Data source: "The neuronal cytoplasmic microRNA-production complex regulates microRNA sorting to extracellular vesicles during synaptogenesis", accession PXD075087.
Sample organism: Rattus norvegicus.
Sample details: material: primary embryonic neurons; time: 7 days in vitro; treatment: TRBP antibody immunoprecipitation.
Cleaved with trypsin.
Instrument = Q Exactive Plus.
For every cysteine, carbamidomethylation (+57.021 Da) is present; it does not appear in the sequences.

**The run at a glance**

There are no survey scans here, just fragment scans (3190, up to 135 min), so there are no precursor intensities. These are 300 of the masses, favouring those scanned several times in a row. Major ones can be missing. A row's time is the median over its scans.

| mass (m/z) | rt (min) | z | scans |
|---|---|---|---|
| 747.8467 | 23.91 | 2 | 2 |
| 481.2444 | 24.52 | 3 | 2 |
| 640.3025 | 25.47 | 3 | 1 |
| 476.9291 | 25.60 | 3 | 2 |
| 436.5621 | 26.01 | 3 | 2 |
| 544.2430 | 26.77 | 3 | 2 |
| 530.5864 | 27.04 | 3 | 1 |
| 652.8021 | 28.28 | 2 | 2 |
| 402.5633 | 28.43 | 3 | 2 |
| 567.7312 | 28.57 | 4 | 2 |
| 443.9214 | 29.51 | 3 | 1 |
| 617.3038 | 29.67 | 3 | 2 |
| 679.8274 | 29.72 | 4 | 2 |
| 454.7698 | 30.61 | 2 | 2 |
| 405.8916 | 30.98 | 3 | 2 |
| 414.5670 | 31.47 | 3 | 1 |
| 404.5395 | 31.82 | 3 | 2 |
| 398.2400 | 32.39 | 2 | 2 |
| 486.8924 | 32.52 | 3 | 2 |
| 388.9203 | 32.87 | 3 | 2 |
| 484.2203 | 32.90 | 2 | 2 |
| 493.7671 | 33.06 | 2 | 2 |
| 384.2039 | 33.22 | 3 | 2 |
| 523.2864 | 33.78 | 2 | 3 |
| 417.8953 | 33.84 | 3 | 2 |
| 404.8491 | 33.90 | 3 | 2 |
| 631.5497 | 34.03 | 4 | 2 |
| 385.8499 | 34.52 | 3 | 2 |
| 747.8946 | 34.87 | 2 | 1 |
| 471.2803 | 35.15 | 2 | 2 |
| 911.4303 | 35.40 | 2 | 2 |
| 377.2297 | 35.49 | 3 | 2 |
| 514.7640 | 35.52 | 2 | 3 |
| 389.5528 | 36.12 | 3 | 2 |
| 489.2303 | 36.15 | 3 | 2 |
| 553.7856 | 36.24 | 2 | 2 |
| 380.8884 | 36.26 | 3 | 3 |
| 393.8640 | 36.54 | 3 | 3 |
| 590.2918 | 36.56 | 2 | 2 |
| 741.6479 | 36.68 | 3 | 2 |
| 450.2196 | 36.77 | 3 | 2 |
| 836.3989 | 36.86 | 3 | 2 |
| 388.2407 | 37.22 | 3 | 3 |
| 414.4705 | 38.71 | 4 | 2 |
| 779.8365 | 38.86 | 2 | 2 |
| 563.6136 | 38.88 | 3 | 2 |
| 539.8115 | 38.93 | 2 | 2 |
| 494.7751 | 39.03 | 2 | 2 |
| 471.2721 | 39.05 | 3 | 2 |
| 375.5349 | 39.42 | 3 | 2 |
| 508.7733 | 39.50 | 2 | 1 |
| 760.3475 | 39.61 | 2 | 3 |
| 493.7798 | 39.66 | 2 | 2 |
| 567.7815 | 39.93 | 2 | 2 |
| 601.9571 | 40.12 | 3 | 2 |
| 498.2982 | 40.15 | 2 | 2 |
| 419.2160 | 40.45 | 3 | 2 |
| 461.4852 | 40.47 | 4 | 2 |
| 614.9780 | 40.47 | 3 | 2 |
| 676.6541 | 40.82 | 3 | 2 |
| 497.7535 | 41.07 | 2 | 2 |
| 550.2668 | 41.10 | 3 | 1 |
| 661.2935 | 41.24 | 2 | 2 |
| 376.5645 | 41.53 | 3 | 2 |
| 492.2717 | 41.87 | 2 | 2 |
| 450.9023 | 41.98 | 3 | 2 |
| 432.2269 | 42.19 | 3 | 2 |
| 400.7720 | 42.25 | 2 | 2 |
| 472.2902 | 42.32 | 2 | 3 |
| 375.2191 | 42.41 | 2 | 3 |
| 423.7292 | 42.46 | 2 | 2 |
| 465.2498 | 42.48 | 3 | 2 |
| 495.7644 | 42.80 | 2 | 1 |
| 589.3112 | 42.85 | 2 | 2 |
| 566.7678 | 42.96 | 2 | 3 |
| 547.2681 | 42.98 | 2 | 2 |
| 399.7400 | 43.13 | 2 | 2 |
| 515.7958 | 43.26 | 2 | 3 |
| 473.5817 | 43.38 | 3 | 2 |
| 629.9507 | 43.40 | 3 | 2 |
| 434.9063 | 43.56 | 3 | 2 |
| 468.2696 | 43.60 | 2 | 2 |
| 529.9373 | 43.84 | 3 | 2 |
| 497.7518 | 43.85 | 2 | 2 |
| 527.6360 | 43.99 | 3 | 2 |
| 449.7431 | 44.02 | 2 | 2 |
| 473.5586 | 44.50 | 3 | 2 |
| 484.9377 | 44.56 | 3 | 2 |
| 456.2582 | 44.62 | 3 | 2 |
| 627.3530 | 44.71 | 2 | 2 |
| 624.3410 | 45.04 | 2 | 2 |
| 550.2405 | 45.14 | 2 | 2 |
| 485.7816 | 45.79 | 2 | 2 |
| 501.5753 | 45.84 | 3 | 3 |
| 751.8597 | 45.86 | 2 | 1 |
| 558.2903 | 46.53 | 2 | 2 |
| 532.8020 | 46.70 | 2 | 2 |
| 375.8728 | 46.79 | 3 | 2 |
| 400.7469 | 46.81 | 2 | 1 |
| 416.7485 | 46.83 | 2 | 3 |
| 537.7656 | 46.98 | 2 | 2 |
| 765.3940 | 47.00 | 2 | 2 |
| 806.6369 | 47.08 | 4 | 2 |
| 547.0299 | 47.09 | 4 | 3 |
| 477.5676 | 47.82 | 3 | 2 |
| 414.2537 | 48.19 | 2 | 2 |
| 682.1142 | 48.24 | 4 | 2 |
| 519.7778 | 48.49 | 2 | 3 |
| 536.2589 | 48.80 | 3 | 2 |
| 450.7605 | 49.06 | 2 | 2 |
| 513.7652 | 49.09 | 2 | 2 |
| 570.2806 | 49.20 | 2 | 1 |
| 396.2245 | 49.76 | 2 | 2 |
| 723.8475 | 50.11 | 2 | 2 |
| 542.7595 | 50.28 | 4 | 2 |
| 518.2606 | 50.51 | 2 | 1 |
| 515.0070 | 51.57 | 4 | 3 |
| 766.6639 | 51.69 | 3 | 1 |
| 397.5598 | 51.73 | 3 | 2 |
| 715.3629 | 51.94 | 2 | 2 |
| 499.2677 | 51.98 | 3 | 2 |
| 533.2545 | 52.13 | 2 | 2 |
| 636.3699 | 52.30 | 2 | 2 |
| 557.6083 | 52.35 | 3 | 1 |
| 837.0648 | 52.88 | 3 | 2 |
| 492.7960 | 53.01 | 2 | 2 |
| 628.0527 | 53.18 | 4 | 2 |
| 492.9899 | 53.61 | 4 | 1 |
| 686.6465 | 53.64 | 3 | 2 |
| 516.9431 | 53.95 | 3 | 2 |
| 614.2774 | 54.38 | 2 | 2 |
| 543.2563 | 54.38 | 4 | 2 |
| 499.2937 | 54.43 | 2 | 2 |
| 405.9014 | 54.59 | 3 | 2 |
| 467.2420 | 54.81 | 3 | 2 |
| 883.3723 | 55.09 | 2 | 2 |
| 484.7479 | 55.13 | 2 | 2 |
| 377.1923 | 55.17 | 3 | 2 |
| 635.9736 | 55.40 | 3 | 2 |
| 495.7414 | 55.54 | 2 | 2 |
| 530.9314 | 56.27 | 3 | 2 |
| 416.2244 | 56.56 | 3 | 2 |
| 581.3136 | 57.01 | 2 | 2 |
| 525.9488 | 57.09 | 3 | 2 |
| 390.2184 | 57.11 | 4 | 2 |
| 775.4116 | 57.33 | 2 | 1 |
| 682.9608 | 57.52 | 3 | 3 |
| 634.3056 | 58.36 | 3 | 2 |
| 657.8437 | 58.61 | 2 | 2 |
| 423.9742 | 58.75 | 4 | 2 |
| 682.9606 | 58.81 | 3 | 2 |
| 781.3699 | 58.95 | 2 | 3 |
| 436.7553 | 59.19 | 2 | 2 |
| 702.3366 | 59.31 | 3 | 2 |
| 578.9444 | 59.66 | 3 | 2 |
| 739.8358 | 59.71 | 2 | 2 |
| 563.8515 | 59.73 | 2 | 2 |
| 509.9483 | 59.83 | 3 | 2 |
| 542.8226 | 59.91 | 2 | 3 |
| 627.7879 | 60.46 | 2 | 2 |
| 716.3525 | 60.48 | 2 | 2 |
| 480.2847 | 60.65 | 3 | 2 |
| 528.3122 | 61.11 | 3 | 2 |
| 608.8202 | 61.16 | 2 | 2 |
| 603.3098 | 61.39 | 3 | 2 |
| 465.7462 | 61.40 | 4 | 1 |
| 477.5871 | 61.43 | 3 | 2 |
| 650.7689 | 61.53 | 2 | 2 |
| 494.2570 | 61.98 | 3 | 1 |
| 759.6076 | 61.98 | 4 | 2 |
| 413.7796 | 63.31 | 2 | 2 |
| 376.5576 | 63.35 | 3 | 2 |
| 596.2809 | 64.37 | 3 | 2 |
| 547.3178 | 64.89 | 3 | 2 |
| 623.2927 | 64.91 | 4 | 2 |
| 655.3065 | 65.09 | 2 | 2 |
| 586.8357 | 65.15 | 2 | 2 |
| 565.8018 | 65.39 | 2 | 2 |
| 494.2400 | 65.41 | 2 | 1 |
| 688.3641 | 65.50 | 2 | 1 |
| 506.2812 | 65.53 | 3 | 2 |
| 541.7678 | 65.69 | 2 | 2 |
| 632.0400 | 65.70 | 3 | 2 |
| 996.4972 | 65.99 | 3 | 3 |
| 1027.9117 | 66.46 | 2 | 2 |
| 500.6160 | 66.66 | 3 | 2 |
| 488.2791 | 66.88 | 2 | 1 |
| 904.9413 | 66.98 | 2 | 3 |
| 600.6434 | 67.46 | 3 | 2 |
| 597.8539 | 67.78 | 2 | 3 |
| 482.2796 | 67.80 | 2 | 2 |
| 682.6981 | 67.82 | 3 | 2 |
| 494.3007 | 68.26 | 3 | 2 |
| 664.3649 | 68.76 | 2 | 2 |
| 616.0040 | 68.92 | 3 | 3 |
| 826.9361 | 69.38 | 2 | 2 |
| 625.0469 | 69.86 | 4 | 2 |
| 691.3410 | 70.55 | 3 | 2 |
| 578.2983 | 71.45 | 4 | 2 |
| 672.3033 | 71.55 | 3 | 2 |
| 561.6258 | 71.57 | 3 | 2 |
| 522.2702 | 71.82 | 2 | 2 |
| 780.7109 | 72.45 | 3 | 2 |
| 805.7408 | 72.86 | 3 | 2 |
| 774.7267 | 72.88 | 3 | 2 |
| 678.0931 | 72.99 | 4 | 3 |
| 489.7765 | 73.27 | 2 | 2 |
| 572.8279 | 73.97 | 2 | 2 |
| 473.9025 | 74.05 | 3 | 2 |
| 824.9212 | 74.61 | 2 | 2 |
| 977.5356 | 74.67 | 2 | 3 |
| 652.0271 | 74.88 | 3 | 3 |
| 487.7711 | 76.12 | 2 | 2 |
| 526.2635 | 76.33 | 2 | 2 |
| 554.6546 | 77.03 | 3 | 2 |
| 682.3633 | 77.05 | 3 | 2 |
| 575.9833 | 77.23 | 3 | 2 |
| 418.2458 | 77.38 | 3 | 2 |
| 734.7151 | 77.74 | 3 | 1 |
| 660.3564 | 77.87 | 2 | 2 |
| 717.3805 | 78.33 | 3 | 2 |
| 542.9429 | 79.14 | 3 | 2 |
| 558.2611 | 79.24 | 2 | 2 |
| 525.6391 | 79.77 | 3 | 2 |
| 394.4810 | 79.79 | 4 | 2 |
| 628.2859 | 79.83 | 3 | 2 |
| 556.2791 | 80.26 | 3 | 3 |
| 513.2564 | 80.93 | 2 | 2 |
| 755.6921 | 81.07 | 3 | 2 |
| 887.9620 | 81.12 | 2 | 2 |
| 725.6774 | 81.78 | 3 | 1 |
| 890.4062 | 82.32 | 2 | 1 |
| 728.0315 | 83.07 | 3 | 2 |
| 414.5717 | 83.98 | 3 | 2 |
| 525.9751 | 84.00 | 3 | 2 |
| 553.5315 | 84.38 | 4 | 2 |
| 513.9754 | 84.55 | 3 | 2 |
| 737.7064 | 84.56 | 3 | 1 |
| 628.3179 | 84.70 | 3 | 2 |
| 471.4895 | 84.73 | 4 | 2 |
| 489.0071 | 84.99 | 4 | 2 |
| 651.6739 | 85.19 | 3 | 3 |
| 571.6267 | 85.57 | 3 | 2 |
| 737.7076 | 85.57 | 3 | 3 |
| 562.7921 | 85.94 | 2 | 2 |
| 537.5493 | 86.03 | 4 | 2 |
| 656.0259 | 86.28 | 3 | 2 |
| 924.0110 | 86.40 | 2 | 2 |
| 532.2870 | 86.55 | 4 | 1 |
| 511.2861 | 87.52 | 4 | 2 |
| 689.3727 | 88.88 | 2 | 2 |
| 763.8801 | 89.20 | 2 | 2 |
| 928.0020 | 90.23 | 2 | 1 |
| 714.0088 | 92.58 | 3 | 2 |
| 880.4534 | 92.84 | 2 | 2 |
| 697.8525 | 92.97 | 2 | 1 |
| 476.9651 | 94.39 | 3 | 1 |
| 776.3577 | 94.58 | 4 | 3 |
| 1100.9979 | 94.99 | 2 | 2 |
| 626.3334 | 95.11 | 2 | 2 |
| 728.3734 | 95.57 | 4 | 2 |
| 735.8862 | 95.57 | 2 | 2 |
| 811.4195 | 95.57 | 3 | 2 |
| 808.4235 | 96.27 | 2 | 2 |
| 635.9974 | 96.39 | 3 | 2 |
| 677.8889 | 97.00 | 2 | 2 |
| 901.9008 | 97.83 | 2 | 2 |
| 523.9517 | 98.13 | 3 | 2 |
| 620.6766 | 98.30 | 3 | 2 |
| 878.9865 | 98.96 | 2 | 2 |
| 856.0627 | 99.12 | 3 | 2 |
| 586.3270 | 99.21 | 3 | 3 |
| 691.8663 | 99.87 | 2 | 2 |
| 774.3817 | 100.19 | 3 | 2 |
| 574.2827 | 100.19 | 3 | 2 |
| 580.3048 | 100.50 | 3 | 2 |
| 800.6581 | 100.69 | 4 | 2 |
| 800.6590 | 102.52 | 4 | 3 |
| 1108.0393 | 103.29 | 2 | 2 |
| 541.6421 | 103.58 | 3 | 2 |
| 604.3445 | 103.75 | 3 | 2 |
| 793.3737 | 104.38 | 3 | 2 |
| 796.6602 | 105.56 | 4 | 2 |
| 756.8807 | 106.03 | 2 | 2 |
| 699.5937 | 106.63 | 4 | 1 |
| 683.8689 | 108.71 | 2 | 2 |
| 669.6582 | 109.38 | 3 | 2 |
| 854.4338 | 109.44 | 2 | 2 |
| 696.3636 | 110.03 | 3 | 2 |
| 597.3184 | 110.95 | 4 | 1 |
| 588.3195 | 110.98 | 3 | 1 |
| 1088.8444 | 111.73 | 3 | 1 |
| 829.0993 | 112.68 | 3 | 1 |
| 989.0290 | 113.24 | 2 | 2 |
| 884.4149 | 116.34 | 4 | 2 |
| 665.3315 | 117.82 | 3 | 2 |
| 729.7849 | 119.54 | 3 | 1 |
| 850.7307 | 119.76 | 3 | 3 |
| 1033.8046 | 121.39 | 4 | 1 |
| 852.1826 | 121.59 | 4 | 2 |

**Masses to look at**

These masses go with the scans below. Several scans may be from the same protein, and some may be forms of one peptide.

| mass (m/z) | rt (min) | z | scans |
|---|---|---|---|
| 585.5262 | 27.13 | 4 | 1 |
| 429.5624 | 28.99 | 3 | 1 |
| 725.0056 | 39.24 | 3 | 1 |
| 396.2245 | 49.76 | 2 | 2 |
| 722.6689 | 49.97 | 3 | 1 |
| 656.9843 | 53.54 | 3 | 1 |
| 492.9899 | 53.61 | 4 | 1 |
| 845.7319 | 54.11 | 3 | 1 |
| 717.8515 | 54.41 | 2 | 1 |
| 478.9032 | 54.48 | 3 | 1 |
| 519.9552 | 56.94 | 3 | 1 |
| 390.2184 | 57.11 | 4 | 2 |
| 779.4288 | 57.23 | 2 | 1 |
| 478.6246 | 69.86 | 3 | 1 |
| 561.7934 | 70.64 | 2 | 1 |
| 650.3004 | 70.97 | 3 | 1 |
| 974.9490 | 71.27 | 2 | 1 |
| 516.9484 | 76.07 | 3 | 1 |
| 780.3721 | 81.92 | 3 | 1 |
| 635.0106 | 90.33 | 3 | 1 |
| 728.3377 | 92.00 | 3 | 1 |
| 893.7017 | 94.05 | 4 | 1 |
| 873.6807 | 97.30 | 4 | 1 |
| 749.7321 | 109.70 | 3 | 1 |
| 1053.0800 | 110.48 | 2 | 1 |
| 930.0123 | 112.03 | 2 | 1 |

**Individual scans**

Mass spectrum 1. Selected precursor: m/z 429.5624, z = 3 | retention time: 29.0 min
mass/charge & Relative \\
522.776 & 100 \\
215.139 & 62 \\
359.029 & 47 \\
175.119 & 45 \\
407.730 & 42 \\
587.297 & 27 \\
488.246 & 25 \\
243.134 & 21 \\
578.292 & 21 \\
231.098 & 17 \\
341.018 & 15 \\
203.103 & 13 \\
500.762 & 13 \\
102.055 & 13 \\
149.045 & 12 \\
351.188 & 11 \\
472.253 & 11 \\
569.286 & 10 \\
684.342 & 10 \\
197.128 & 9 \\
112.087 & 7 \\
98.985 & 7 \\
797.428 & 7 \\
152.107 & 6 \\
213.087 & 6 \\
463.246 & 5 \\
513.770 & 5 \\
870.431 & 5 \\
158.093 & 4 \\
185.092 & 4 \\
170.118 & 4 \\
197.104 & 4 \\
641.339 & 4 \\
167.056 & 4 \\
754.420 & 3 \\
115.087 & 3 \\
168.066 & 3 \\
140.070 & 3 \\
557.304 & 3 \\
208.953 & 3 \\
Leading candidate: LETELGRPSER
Probability correct: 99%
Source protein: SET binding factor 1 (Sbf1, M0RAP5)
Interpreted peaks: y9++ (522.776) | a2 (215.139) | y1 (175.119) | y7++ (407.730) | y10++ (587.297) | y4 (488.246) | b2 (243.134) | y10-H2O++ (578.292) | ET internal (231.098) | ET-CO internal (203.103) | immonium E (102.055) | y6++ (351.188) | y8++ (472.253) | y6-NH3 (684.342) | immonium R-NH3 (112.087) | y7-NH3 (797.428) | ET-H2O internal (213.087) | y8-H2O++ (463.246) | y9-H2O++ (513.770) | y1-NH3 (158.093) | PS internal (185.092)

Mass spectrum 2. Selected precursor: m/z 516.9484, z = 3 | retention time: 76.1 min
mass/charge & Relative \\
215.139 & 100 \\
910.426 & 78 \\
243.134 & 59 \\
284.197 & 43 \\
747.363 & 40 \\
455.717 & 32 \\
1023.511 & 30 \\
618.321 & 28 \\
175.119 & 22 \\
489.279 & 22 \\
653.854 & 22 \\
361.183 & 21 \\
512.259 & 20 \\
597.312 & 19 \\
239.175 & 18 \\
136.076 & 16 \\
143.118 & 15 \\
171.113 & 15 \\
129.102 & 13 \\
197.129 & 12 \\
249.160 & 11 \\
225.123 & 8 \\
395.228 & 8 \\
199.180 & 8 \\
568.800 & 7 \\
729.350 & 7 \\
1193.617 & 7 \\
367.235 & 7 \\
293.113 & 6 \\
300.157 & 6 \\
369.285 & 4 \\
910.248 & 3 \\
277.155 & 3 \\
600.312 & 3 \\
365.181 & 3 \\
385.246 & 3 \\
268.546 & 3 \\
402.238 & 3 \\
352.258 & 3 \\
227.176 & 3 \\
Leading candidate: IELGLLYEEKGER
Probability correct: 99%
Source protein: SET binding factor 1 (Sbf1, M0RAP5)
Interpreted peaks: a2 (215.139) | y7 (910.426) | b2 (243.134) | LGL internal (284.197) | y6 (747.363) | y7++ (455.717) | y8 (1023.511) | y5 (618.321) | y1 (175.119) | y4 (489.279) | y11++ (653.854) | y3 (361.183) | y8++ (512.259) | y10++ (597.312) | immonium Y (136.076) | LG-CO internal (143.118) | LG internal (171.113) | LY-CO internal (249.160) | b2-H2O (225.123) | b4-H2O (395.228) | LL-CO internal (199.180) | y9++ (568.800) | y6-H2O (729.350) | y10 (1193.617) | YE internal (293.113) | ELG internal (300.157) | LY internal (277.155) | y5-H2O (600.312) | y6-H2O++ (365.181) | LL internal (227.176)

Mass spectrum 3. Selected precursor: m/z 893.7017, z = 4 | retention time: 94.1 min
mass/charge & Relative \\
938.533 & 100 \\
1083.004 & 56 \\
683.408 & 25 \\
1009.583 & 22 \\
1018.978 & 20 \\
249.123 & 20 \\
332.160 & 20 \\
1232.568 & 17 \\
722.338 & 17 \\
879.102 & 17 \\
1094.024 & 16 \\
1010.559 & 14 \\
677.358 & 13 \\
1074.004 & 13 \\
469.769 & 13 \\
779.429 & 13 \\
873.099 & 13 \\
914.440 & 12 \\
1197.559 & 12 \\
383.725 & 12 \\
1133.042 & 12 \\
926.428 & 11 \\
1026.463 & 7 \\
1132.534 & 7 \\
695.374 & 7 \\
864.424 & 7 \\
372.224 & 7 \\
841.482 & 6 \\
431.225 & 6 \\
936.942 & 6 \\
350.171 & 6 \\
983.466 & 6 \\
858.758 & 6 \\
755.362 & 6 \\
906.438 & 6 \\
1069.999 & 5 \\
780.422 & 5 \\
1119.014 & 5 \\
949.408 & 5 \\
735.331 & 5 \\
Leading candidate: YYDHRVDTECKGVIDLAEVEAVAPGTPTIGAPK
Probability correct: 90%
Source protein: SET binding factor 1 (Sbf1, M0RAP5)
Interpreted peaks: y10 (938.533) | b18++ (1083.004) | y7 (683.408) | y11 (1009.583) | b21++ (1232.568) | b18+++ (722.338) | b18-H2O++ (1074.004) | y10++ (469.769) | y8-H2O++ (383.725) | b19++ isotope (1133.042) | b15++ (926.428) | b19++ (1132.534) | y4 (372.224) | y9 (841.482) | b19+++ (755.362) | b7 (949.408) | b5 (735.331)

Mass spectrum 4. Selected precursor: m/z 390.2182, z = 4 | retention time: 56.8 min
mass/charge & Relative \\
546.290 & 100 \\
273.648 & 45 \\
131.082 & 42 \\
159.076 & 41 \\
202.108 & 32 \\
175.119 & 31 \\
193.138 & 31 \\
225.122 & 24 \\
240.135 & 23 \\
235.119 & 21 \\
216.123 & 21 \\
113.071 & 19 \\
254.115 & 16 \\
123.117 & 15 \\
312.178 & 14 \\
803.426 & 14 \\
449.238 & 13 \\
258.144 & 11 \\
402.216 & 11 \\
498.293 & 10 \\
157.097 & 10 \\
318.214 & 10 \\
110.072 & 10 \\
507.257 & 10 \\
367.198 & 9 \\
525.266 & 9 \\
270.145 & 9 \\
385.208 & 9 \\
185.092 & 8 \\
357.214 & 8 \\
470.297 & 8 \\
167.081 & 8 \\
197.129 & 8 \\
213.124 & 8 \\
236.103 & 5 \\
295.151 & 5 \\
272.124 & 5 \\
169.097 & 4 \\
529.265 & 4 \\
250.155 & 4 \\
Leading candidate: GTPSSLLVSAVPHHR
Probability correct: 90%
Source protein: SET binding factor 1 (Sbf1, M0RAP5)
Interpreted peaks: y4 (546.290) | y4++ (273.648) | a2 (131.082) | b2 (159.076) | y1 (175.119) | y3++ (225.122) | VSA-H2O internal (240.135) | PH internal (235.119) | PSS-H2O internal (254.115) | y2 (312.178) | y7 (803.426) | y3 (449.238) | VSA internal (258.144) | y7++ (402.216) | PSSLL internal (498.293) | PS-CO internal (157.097) | immonium H (110.072) | b6-H2O (525.266) | PSSL internal (385.208) | PS internal (185.092) | VSAV internal (357.214) | PS-H2O internal (167.081) | VP internal (197.129) | y2-NH3 (295.151) | PSS internal (272.124) | y4-NH3 (529.265)

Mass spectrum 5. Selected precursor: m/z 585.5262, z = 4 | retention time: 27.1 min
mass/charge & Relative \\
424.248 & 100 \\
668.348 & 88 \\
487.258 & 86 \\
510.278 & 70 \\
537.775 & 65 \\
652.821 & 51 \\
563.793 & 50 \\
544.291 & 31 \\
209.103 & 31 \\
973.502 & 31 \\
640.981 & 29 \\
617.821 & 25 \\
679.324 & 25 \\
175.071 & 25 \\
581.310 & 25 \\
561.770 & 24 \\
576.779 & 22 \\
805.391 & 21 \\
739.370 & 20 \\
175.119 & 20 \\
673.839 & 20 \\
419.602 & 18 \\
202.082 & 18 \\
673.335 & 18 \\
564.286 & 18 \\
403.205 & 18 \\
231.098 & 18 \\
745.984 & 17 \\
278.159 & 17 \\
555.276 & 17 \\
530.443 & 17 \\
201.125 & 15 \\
Leading candidate: SSNSSSVGTEVTETPAHSAPHTR
Probability correct: 90%
Source protein: Neuron navigator 1 (Nav1, D4A5I4)
Interpreted peaks: y6 (668.348) | y9++ (487.258) | y4 (510.278) | y10++ (537.775) | y12++ (652.821) | AH internal (209.103) | y9 (973.502) | b2 (175.071) | y5 (581.310) | y7 (805.391) | y1 (175.119) | SN internal (202.082) | y16+++ (564.286) | y7++ (403.205) | TE internal (231.098) | VT internal (201.125)

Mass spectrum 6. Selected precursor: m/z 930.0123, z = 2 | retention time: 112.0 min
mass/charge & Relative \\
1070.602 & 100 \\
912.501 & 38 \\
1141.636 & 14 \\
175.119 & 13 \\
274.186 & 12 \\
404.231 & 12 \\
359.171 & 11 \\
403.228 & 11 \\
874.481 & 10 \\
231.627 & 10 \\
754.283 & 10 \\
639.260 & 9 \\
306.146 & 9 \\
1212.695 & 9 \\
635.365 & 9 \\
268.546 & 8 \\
Leading candidate: ILDSFAAAPVPMSTAVLR
Probability correct: 90%
Source protein: Protein SON (Son, F1MAQ7)
Interpreted peaks: y10 (1070.602) | y11 (1141.636) | y1 (175.119) | y8 (874.481) | SFA internal (306.146) | y12 (1212.695)

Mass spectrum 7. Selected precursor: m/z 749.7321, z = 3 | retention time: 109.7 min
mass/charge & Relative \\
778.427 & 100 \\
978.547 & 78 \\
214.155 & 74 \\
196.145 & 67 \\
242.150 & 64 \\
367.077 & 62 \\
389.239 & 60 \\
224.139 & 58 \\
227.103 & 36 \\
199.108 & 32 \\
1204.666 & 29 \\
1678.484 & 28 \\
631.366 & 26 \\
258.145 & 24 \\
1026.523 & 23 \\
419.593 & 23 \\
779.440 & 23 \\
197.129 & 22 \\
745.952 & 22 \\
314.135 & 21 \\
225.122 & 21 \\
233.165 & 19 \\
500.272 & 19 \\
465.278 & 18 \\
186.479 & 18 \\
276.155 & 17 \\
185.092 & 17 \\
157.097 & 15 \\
Leading candidate: QLLQSKEESPESLFLELEK
Probability correct: 90%
Source protein: Vir like m6A methyltransferase associated (Virma, D3ZKC9)
Interpreted peaks: y6 (778.427) | y8 (978.547) | a2 (214.155) | b2 (242.150) | y3 (389.239) | b2-H2O (224.139) | PE internal (227.103) | PE-CO internal (199.108) | y5 (631.366) | y2-H2O (258.145) | b9-NH3 (1026.523) | ESP internal (314.135) | b2-NH3 (225.122) | y4-H2O (500.272) | b4-H2O (465.278) | y2 (276.155) | SP internal (185.092) | SP-CO internal (157.097)

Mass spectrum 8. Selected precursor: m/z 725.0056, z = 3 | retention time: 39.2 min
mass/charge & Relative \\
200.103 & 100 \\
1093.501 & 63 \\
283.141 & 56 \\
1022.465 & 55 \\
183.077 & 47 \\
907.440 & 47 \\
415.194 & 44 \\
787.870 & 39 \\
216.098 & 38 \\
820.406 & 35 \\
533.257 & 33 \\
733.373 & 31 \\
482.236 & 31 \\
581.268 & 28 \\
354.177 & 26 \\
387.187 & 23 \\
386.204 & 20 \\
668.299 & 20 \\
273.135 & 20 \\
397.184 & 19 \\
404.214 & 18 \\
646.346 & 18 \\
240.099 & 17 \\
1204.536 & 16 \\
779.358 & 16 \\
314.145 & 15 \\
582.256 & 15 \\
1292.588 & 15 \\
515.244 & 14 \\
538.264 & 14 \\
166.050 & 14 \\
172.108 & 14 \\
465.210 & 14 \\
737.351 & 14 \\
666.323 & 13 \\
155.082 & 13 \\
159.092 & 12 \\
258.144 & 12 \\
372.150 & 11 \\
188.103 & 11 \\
Leading candidate: AQNTPSPGQAQADSSSLEQEK
Probability correct: 99%
Source protein: SET binding factor 1 (Sbf1, M0RAP5)
Interpreted peaks: b2 (200.103) | y10 (1093.501) | PGQ internal (283.141) | y9 (1022.465) | b2-NH3 (183.077) | y8 (907.440) | b4 (415.194) | y15++ (787.870) | NT internal (216.098) | y7 (820.406) | y4 (533.257) | y6 (733.373) | PGQAQ internal (482.236) | b6-H2O (581.268) | PGQA internal (354.177) | y3-NH3 (387.187) | y3-H2O (386.204) | b4-H2O (397.184) | y3 (404.214) | y5 (646.346) | y11-NH3 (1204.536) | y15-NH3++ (779.358) | b3 (314.145) | b6-NH3 (582.256) | y12 (1292.588) | y4-H2O (515.244) | PSPGQA internal (538.264) | a2 (172.108) | PG internal (155.082) | y2-H2O (258.144) | NT-CO internal (188.103)

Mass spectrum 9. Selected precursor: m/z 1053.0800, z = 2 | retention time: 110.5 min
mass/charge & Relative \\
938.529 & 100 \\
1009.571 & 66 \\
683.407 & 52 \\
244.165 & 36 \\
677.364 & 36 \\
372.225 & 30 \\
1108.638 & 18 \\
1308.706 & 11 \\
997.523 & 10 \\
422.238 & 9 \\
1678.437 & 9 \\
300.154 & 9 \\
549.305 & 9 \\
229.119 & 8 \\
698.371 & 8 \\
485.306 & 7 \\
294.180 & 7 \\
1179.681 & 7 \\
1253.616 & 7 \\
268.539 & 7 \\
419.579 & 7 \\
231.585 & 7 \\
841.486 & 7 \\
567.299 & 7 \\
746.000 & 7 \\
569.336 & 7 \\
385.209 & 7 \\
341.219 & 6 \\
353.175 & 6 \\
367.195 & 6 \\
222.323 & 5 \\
Relative to scan 3, this peptide measures about 1466.63 Da lighter. The peaks in common include that scan's y4, y7, y9, y10 and y11.
Leading candidate: GVIDLAEVEAVAPGTPTIGAPK
Probability correct: 99%
Source protein: SET binding factor 1 (Sbf1, M0RAP5)
Interpreted peaks: y10 (938.529) | y11 (1009.571) | y7 (683.407) | y2 (244.165) | y4 (372.225) | y12 (1108.638) | y14 (1308.706) | b10 (997.523) | DLA internal (300.154) | ID internal (229.119) | b7 (698.371) | y5 (485.306) | y13 (1179.681) | y9 (841.486) | b6 (569.336) | b4 (385.209) | b4-H2O (367.195)

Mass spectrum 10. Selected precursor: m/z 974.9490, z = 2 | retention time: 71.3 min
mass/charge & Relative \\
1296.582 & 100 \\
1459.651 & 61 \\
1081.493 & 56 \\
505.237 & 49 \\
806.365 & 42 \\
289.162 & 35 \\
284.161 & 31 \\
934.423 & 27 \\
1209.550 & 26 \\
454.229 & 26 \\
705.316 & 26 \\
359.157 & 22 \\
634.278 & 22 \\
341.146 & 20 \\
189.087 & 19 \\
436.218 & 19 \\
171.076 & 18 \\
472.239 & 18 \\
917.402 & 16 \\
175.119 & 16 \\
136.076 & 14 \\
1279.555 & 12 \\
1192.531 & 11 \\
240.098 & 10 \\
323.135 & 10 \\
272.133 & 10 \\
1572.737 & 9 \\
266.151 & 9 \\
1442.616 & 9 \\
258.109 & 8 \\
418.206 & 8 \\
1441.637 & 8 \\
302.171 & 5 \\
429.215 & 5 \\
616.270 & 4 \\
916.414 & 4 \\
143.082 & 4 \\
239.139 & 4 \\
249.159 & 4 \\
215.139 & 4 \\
Leading candidate: STSTLYSQFQTAESENR
Probability correct: 99%
Source protein: SET binding factor 1 (Sbf1, M0RAP5)
Interpreted peaks: y11 (1296.582) | y12 (1459.651) | y9 (1081.493) | y4 (505.237) | y7 (806.365) | y2 (289.162) | STL-H2O internal (284.161) | y8 (934.423) | y10 (1209.550) | y6 (705.316) | b4-H2O (359.157) | y5 (634.278) | b2 (189.087) | b2-H2O (171.076) | b5-H2O (472.239) | y8-NH3 (917.402) | y1 (175.119) | immonium Y (136.076) | y11-NH3 (1279.555) | y10-NH3 (1192.531) | y2-NH3 (272.133) | y13 (1572.737) | y12-NH3 (1442.616) | b3-H2O (258.109) | y3 (418.206) | y12-H2O (1441.637) | STL internal (302.171) | y5-H2O (616.270) | y8-H2O (916.414) | TL internal (215.139)

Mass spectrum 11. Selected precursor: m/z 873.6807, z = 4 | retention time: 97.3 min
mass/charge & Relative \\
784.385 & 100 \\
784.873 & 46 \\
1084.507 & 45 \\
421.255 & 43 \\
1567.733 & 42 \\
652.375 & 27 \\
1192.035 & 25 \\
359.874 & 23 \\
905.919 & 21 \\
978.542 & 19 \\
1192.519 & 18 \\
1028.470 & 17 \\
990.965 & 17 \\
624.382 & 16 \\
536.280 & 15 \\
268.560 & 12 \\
Leading candidate: GIREPVSVGTLSEGEGLGADGPEQKEDTFDVFR
Probability correct: 90%
Source protein: Splicing factor, arginine/serine-rich 14 (Predicted) (Sugp2, A6KA71)
Interpreted peaks: y3 (421.255) | y13 (1567.733) | b6 (652.375) | y22++ (1192.035) | y16++ (905.919) | b10-H2O (978.542) | y8 (1028.470) | y18++ (990.965) | a6 (624.382) | y4 (536.280)

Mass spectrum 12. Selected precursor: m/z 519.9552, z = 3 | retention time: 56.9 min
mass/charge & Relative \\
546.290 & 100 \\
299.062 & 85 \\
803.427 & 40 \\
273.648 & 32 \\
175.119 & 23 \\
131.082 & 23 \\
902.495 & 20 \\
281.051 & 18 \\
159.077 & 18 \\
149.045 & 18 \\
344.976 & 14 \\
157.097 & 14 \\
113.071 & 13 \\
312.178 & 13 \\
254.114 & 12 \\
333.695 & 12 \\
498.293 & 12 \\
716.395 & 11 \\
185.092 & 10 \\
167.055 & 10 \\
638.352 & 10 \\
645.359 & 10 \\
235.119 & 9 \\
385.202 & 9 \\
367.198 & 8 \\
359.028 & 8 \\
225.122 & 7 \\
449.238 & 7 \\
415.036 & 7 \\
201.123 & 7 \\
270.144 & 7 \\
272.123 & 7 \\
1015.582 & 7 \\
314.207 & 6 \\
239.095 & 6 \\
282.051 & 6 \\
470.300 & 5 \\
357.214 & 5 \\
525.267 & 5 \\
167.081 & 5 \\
The same neutral mass as scan 4, at another charge and at about the same time. The peaks in common include scan 4's b2, y1, y2, y3, y3++, y4, y4++ and y7.
Leading candidate: GTPSSLLVSAVPHHR
Probability correct: 99%
Source protein: SET binding factor 1 (Sbf1, M0RAP5)
Interpreted peaks: y4 (546.290) | y7 (803.427) | y4++ (273.648) | y1 (175.119) | a2 (131.082) | y8 (902.495) | b2 (159.077) | PS-CO internal (157.097) | y2 (312.178) | PSS-H2O internal (254.114) | PSSLL internal (498.293) | y6 (716.395) | PS internal (185.092) | b7-H2O (638.352) | y5 (645.359) | PH internal (235.119) | y3++ (225.122) | y3 (449.238) | SL internal (201.123) | PSS internal (272.123) | y9 (1015.582) | SLL internal (314.207) | VSAV internal (357.214) | b6-H2O (525.267) | PS-H2O internal (167.081)

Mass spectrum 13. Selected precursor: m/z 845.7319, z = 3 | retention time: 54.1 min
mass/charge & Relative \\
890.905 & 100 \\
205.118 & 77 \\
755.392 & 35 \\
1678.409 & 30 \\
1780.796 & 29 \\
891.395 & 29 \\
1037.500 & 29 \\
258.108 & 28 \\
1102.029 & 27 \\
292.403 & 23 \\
Leading candidate: TTGDETGAKVERADGYEPPVQESV
Probability correct: 60%
Source protein: Small ribosomal subunit protein eS1 (Rps3a, P49242), if the peptide is right
Interpreted peaks: b17++ (890.905) | y2 (205.118) | y7 (755.392) | b17 (1780.796) | b20++ (1037.500) | QE internal (258.108)

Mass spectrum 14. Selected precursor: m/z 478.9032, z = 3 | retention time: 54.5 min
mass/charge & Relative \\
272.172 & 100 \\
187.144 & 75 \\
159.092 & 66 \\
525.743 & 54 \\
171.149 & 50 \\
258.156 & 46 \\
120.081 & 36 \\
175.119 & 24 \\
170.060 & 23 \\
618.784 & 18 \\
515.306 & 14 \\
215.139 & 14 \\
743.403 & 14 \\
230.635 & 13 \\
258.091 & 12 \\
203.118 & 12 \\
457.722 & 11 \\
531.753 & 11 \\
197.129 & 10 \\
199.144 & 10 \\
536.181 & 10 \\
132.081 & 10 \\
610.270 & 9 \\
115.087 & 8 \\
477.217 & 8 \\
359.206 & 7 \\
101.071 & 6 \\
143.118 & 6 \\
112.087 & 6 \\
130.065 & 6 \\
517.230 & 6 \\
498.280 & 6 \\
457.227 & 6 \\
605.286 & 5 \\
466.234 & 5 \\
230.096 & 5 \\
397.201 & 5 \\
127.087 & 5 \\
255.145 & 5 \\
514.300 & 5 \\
Leading candidate: VVWPCYDSRPR
Probability correct: 99%
Source protein: SET binding factor 1 (Sbf1, M0RAP5)
Interpreted peaks: y2 (272.172) | immonium W (159.092) | y8++ (525.743) | a2 (171.149) | y4++ (258.156) | y1 (175.119) | y9++ (618.784) | y4 (515.306) | PC internal (258.091) | b2 (199.144) | PCYD internal (536.181) | y9-NH3++ (610.270) | y7++ (477.217) | immonium R-NH3 (112.087) | y8-NH3++ (517.230) | y4-NH3 (498.280) | PC-CO internal (230.096) | y6++ (397.201) | y2-NH3 (255.145)

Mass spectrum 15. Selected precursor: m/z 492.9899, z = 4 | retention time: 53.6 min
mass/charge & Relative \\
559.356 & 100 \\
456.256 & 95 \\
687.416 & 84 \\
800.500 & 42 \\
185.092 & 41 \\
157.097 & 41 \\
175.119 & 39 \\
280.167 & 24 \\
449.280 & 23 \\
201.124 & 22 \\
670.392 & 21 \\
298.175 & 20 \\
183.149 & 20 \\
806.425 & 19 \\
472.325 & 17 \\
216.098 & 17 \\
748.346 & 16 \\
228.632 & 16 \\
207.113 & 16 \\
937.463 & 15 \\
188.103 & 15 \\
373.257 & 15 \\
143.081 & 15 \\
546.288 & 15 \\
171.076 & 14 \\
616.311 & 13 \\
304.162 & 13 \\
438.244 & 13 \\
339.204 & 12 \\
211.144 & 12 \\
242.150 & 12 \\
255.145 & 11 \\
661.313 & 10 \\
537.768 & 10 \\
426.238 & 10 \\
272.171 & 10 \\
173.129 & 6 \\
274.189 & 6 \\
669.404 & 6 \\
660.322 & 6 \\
Leading candidate: NTLSSFSSAHMGGHVPSPR
Probability correct: 90%
Source protein: SET binding factor 1 (Sbf1, M0RAP5)
Interpreted peaks: y4 (456.256) | y1 (175.119) | y8 (806.425) | b2 (216.098) | b15-H2O++ (748.346) | y4++ (228.632) | y9 (937.463) | a2 (188.103) | y4-H2O (438.244) | y2-NH3 (255.145) | y10++ (537.768) | y2 (272.171) | y13++ (660.322)
Likely also present: SPLQSVVVR (2+), giving b2 (185.092) | y2 (274.189) | b3 (298.175) | y3 (373.257) | b4 (426.238) | y4 (472.325) | y5 (559.356) | y6 (687.416) | y7 (800.500)

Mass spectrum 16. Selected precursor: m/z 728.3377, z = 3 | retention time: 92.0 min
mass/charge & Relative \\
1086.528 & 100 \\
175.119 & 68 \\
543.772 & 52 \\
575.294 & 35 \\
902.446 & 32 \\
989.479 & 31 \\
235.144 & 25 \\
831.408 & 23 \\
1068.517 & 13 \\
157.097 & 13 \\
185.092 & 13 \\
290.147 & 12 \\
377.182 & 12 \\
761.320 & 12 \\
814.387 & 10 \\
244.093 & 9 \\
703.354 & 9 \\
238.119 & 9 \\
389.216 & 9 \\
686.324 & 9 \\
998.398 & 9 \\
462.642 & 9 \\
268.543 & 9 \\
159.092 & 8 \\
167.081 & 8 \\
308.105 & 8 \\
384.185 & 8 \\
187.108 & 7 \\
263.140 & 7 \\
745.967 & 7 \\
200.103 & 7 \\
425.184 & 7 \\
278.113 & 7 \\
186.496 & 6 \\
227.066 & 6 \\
Leading candidate: VYNFCAQDVPSAQQWVDR
Probability correct: 99%
Source protein: SET binding factor 1 (Sbf1, M0RAP5)
Interpreted peaks: y9 (1086.528) | y1 (175.119) | y9++ (543.772) | y4 (575.294) | y7 (902.446) | y8 (989.479) | a2 (235.144) | y6 (831.408) | y9-H2O (1068.517) | PS-CO internal (157.097) | PS internal (185.092) | y2 (290.147) | b3 (377.182) | y6-NH3 (814.387) | QD internal (244.093) | y5 (703.354) | y3 (389.216) | y5-NH3 (686.324) | b8 (998.398) | immonium W (159.092) | PS-H2O internal (167.081) | FC internal (308.105) | PSAQ internal (384.185) | b2 (263.140) | AQ internal (200.103) | YNF internal (425.184) | YN internal (278.113)

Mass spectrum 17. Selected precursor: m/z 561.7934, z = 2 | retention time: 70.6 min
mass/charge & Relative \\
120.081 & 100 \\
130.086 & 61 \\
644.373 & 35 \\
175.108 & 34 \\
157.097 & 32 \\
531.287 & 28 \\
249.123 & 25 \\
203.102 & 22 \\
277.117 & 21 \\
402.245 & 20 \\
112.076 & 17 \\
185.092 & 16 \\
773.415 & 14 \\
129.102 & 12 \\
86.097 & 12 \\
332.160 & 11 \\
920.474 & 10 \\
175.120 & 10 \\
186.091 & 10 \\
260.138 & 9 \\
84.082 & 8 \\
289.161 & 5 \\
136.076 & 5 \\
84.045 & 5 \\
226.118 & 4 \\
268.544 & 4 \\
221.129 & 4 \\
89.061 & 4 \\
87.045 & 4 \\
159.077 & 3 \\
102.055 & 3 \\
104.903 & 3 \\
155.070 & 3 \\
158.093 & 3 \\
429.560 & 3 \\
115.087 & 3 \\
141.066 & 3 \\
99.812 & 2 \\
Leading candidate: TTFEIEINR
Probability correct: 99%
Source protein: Vir like m6A methyltransferase associated (Virma, D3ZKC9)
Interpreted peaks: immonium F (120.081) | y5 (644.373) | a2 (175.108) | y4 (531.287) | TF internal (249.123) | b2 (203.102) | FE internal (277.117) | y3 (402.245) | b2-H2O (185.092) | y6 (773.415) | immonium L/I (86.097) | b3-H2O (332.160) | y7 (920.474) | y1 (175.120) | y2 (289.161) | immonium E-H2O (84.045) | TF-CO internal (221.129) | immonium E (102.055) | y1-NH3 (158.093)

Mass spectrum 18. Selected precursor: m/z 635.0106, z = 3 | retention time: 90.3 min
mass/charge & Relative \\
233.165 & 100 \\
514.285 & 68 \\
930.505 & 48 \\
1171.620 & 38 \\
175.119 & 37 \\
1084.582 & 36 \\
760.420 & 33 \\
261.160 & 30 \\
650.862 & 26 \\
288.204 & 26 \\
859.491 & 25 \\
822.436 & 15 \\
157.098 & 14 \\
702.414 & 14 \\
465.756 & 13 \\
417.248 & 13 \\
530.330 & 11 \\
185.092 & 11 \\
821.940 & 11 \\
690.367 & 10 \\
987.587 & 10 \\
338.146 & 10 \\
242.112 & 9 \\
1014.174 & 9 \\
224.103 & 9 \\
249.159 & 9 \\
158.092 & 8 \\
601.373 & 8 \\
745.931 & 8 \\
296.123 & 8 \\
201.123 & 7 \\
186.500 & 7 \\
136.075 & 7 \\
Leading candidate: FLIDNPSEKVTEIELR
Probability correct: 99%
Source protein: Cleavage and polyadenylation specificity factor subunit 2 (Cpsf2, A0A0G2KA08)
Interpreted peaks: a2 (233.165) | y1 (175.119) | y6 (760.420) | b2 (261.160) | y11++ (650.862) | y2 (288.204) | y7 (859.491) | y14++ isotope (822.436) | PS-CO internal (157.098) | y3 (417.248) | y4 (530.330) | PS internal (185.092) | y14++ (821.940) | y8 (987.587) | y1-NH3 (158.092) | VT internal (201.123)

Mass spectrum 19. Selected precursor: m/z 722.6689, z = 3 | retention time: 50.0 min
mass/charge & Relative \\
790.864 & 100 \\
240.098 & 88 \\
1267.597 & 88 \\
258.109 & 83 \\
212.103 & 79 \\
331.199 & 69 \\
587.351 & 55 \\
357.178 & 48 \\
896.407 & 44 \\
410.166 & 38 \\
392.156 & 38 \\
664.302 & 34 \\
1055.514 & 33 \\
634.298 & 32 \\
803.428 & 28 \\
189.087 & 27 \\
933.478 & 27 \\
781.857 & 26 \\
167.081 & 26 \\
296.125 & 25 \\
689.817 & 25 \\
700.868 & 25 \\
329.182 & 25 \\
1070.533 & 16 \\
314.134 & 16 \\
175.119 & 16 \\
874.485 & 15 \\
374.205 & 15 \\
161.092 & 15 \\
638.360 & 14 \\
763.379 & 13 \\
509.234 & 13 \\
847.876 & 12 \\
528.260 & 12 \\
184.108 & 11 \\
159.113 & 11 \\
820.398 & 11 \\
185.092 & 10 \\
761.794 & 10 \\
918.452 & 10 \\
Leading candidate: TSSVPNPSEPDHDTDAVLER
Probability correct: 99%
Source protein: Vir like m6A methyltransferase associated (Virma, D3ZKC9)
Interpreted peaks: y14++ (790.864) | y11 (1267.597) | b3-H2O (258.109) | PN internal (212.103) | y5 (587.351) | b4-H2O (357.178) | y16++ (896.407) | y9 (1055.514) | y11++ (634.298) | y7 (803.428) | b2 (189.087) | y14-H2O++ (781.857) | PS-H2O internal (167.081) | PSE-H2O internal (296.125) | y12-H2O++ (689.817) | PSE internal (314.134) | y1 (175.119) | a2 (161.092) | y15++ (847.876) | y9++ (528.260) | PN-CO internal (184.108) | PS internal (185.092) | y8 (918.452)

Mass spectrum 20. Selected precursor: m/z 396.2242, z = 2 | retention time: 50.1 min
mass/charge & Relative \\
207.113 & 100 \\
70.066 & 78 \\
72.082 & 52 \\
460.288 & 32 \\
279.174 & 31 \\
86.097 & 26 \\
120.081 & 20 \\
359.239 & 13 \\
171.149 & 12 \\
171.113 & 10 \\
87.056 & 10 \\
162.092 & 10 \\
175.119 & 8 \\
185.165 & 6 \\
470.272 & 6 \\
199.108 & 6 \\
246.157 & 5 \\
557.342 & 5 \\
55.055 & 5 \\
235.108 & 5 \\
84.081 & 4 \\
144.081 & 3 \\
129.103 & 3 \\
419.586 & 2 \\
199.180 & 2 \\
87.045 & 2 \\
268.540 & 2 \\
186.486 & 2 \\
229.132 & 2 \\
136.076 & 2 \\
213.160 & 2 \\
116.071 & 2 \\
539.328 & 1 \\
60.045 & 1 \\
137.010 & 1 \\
Leading candidate: SFPTIAR
Probability correct: 99%
Source protein: Vir like m6A methyltransferase associated (Virma, D3ZKC9)
Interpreted peaks: a2 (207.113) | immonium P (70.066) | y4 (460.288) | y5++ (279.174) | immonium L/I (86.097) | immonium F (120.081) | y3 (359.239) | PT-CO internal (171.113) | y1 (175.119) | PT internal (199.108) | y2 (246.157) | y5 (557.342) | b2 (235.108) | y2-NH3 (229.132) | y5-H2O (539.328) | a1 (60.045)

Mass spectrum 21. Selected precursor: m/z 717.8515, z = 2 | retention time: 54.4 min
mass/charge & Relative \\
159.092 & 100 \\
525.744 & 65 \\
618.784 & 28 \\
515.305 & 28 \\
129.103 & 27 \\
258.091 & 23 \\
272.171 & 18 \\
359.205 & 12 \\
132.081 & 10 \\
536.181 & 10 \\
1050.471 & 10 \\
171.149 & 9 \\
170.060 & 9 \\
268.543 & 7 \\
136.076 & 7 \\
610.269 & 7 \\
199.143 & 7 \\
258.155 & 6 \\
The same neutral mass as scan 14, in a different charge state and at about the same time. Shared peaks include that scan's b2, y2, y4, y8++ and y9++.
Leading candidate: VVWPCYDSRPR
Probability correct: 90%
Source protein: SET binding factor 1 (Sbf1, M0RAP5)
Interpreted peaks: immonium W (159.092) | y8++ (525.744) | y9++ (618.784) | y4 (515.305) | PC internal (258.091) | y2 (272.171) | PCYD internal (536.181) | y8 (1050.471) | a2 (171.149) | immonium Y (136.076) | y9-NH3++ (610.269) | b2 (199.143)

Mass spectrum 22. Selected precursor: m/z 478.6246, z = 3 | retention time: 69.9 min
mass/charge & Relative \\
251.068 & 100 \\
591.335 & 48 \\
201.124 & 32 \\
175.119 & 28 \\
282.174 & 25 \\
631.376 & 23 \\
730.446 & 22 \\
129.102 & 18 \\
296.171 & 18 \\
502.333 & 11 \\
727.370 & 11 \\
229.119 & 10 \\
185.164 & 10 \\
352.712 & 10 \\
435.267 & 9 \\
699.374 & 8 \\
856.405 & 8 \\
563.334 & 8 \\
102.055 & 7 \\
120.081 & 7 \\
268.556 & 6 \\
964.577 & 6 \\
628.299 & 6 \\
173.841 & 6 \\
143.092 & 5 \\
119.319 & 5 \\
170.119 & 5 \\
Leading candidate: LSRPHIVELLTR
Probability correct: 99%
Source protein: Capping protein inhibiting regulator of actin dynamics (Cracd, A0ABK0LCY4)
Interpreted peaks: b5 (591.335) | b2 (201.124) | y1 (175.119) | y5 (631.376) | y6 (730.446) | b5++ (296.171) | y4 (502.333) | VE internal (229.119) | b6++ (352.712) | immonium E (102.055)

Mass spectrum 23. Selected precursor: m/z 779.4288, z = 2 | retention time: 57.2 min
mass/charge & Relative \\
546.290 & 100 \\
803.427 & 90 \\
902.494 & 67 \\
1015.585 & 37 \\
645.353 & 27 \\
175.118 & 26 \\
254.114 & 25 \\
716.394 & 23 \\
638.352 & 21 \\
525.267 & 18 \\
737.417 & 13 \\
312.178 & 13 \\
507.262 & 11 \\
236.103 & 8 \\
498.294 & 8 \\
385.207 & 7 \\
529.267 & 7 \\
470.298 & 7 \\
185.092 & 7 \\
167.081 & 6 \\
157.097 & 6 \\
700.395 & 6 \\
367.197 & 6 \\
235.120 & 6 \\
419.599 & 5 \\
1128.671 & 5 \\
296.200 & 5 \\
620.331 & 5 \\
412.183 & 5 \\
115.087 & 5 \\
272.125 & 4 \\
Same neutral mass as scan 4, at another charge and at about the same time. Shared peaks include scan 4's y1, y2, y4 and y7.
Leading candidate: GTPSSLLVSAVPHHR
Probability correct: 99%
Source protein: SET binding factor 1 (Sbf1, M0RAP5)
Interpreted peaks: y4 (546.290) | y7 (803.427) | y8 (902.494) | y9 (1015.585) | y5 (645.353) | y1 (175.118) | PSS-H2O internal (254.114) | y6 (716.394) | b7-H2O (638.352) | b6-H2O (525.267) | b8-H2O (737.417) | y2 (312.178) | PSSLL internal (498.294) | PSSL internal (385.207) | y4-NH3 (529.267) | PS internal (185.092) | PS-H2O internal (167.081) | PS-CO internal (157.097) | y13++ (700.395) | PH internal (235.120) | y10 (1128.671) | b5-H2O (412.183) | PSS internal (272.125)

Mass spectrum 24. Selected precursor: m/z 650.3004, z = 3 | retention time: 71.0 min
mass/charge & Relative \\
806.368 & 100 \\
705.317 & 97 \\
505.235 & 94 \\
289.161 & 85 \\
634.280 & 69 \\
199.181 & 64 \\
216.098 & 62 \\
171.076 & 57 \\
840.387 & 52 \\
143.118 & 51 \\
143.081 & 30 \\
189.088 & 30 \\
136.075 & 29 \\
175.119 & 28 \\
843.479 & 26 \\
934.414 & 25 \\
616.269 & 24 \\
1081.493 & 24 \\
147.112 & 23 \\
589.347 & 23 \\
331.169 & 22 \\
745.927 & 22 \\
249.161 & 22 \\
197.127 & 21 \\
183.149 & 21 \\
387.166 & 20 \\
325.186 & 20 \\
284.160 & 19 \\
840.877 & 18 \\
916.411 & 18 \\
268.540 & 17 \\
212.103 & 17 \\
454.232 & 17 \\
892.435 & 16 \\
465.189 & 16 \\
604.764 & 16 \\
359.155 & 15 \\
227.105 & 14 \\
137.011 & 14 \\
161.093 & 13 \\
The same neutral mass as scan 10, in a different charge state and at about the same time. Recurring here: that scan's y1, y2, y4, y5, y6, y7, y8 and y9.
Leading candidate: STSTLYSQFQTAESENR
Probability correct: 99%
Source protein: SET binding factor 1 (Sbf1, M0RAP5)
Interpreted peaks: y7 (806.368) | y6 (705.317) | y4 (505.235) | y2 (289.161) | y5 (634.280) | SQ internal (216.098) | b2-H2O (171.076) | b2 (189.088) | immonium Y (136.075) | y1 (175.119) | y8 (934.414) | y5-H2O (616.269) | y9 (1081.493) | y8-H2O (916.411) | b4-H2O (359.155) | a2 (161.093)

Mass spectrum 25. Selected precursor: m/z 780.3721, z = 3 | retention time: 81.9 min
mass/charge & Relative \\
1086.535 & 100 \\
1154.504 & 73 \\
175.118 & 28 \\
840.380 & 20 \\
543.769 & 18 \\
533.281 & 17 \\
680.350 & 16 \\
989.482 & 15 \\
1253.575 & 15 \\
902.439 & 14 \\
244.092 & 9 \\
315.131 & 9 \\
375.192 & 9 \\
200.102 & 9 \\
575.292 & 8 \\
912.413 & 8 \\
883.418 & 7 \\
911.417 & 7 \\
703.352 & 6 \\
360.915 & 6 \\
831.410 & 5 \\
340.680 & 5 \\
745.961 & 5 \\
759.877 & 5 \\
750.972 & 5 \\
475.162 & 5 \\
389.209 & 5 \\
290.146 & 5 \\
Compared with scan 16, the neutral mass is about 156.10 Da heavier. The peaks in common include scan 16's y3, y4, y5, y6, y7, y8, y9 and y9++. Moved by the same mass: that scan's b3 to 533.281 (b4 here), b8 to 1154.504 (b9 here).
Leading candidate: RVYNFCAQDVPSAQQWVDR
Probability correct: 99%
Source protein: SET binding factor 1 (Sbf1, M0RAP5)
Interpreted peaks: y9 (1086.535) | b9 (1154.504) | y1 (175.118) | b6 (840.380) | y9++ (543.769) | b4 (533.281) | b5 (680.350) | y8 (989.482) | b10 (1253.575) | y7 (902.439) | QD internal (244.092) | AQD internal (315.131) | AQ internal (200.102) | y4 (575.292) | b7 isotope (912.413) | a7 (883.418) | b7 (911.417) | y5 (703.352) | y6 (831.410) | b5++ (340.680) | CAQD internal (475.162) | y3 (389.209) | y2 (290.146)

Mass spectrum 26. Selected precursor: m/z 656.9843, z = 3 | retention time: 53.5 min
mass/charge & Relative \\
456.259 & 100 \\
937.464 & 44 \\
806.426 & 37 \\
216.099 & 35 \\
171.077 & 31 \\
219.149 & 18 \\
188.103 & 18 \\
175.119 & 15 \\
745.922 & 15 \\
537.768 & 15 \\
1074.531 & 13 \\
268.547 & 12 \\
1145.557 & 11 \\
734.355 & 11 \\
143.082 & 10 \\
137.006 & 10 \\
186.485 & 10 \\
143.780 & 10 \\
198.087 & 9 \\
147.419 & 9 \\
The same neutral mass as scan 15, in a different charge state and at about the same time. Shared peaks include scan 15's b2, y1, y4, y8, y9 and y10++.
Leading candidate: NTLSSFSSAHMGGHVPSPR
Probability correct: 90%
Source protein: SET binding factor 1 (Sbf1, M0RAP5)
Interpreted peaks: y4 (456.259) | y9 (937.464) | y8 (806.426) | b2 (216.099) | a2 (188.103) | y1 (175.119) | y10++ (537.768) | y10 (1074.531) | y11 (1145.557) | b2-H2O (198.087)

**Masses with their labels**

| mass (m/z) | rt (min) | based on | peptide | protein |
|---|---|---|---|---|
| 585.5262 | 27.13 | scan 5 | SSNSSSVGTEVTETPAHSAPHTR | Nav1 |
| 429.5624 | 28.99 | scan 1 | LETELGRPSER | Sbf1 |
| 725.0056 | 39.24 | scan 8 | AQNTPSPGQAQADSSSLEQEK | Sbf1 |
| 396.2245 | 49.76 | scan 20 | SFPTIAR | Virma |
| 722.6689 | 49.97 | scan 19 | TSSVPNPSEPDHDTDAVLER | Virma |
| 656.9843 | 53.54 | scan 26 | NTLSSFSSAHMGGHVPSPR | Sbf1 |
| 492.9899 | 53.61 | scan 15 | NTLSSFSSAHMGGHVPSPR | Sbf1 |
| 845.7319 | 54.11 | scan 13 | TTGDETGAKVERADGYEPPVQESV (uncertain) | Rps3a, if the peptide is right |
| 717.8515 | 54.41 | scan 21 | VVWPCYDSRPR | Sbf1 |
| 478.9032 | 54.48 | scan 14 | VVWPCYDSRPR | Sbf1 |
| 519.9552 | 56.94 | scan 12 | GTPSSLLVSAVPHHR | Sbf1 |
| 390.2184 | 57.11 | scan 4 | GTPSSLLVSAVPHHR | Sbf1 |
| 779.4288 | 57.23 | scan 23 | GTPSSLLVSAVPHHR | Sbf1 |
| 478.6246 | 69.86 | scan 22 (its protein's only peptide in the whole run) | LSRPHIVELLTR | Cracd (rests on one peptide) |
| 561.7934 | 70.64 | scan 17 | TTFEIEINR | Virma |
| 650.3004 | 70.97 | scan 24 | STSTLYSQFQTAESENR | Sbf1 |
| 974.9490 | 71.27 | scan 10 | STSTLYSQFQTAESENR | Sbf1 |
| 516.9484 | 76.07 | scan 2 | IELGLLYEEKGER | Sbf1 |
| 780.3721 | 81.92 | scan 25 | RVYNFCAQDVPSAQQWVDR | Sbf1 |
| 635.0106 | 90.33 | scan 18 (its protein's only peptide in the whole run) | FLIDNPSEKVTEIELR | Cpsf2 (rests on one peptide) |
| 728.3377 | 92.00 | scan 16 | VYNFCAQDVPSAQQWVDR | Sbf1 |
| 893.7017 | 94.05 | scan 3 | YYDHRVDTECKGVIDLAEVEAVAPGTPTIGAPK | Sbf1 |
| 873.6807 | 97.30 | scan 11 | GIREPVSVGTLSEGEGLGADGPEQKEDTFDVFR | Sugp2 |
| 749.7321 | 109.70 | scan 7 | QLLQSKEESPESLFLELEK | Virma |
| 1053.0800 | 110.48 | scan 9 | GVIDLAEVEAVAPGTPTIGAPK | Sbf1 |
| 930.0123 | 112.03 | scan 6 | ILDSFAAAPVPMSTAVLR | Son |

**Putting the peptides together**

- Scans 1, 2, 3, 4, 8, 9, 10, 12, 14, 15, 16, 21, 23, 24, 25 and 26: 11 peptides of SET binding factor 1 (Sbf1, M0RAP5). These scans cover residues 1223-1243, 1262-1280, 1558-1570, 1660-1670, 1686-1696, 1718-1732, 1772-1788, 1820-1852 and 1867-1885 of its 1893 residues.
- Scans 7, 17, 19 and 20: 4 peptides of Vir like m6A methyltransferase associated (Virma, D3ZKC9). These scans cover residues 483-491, 703-722, 778-784 and 1565-1583 of its 1931 residues.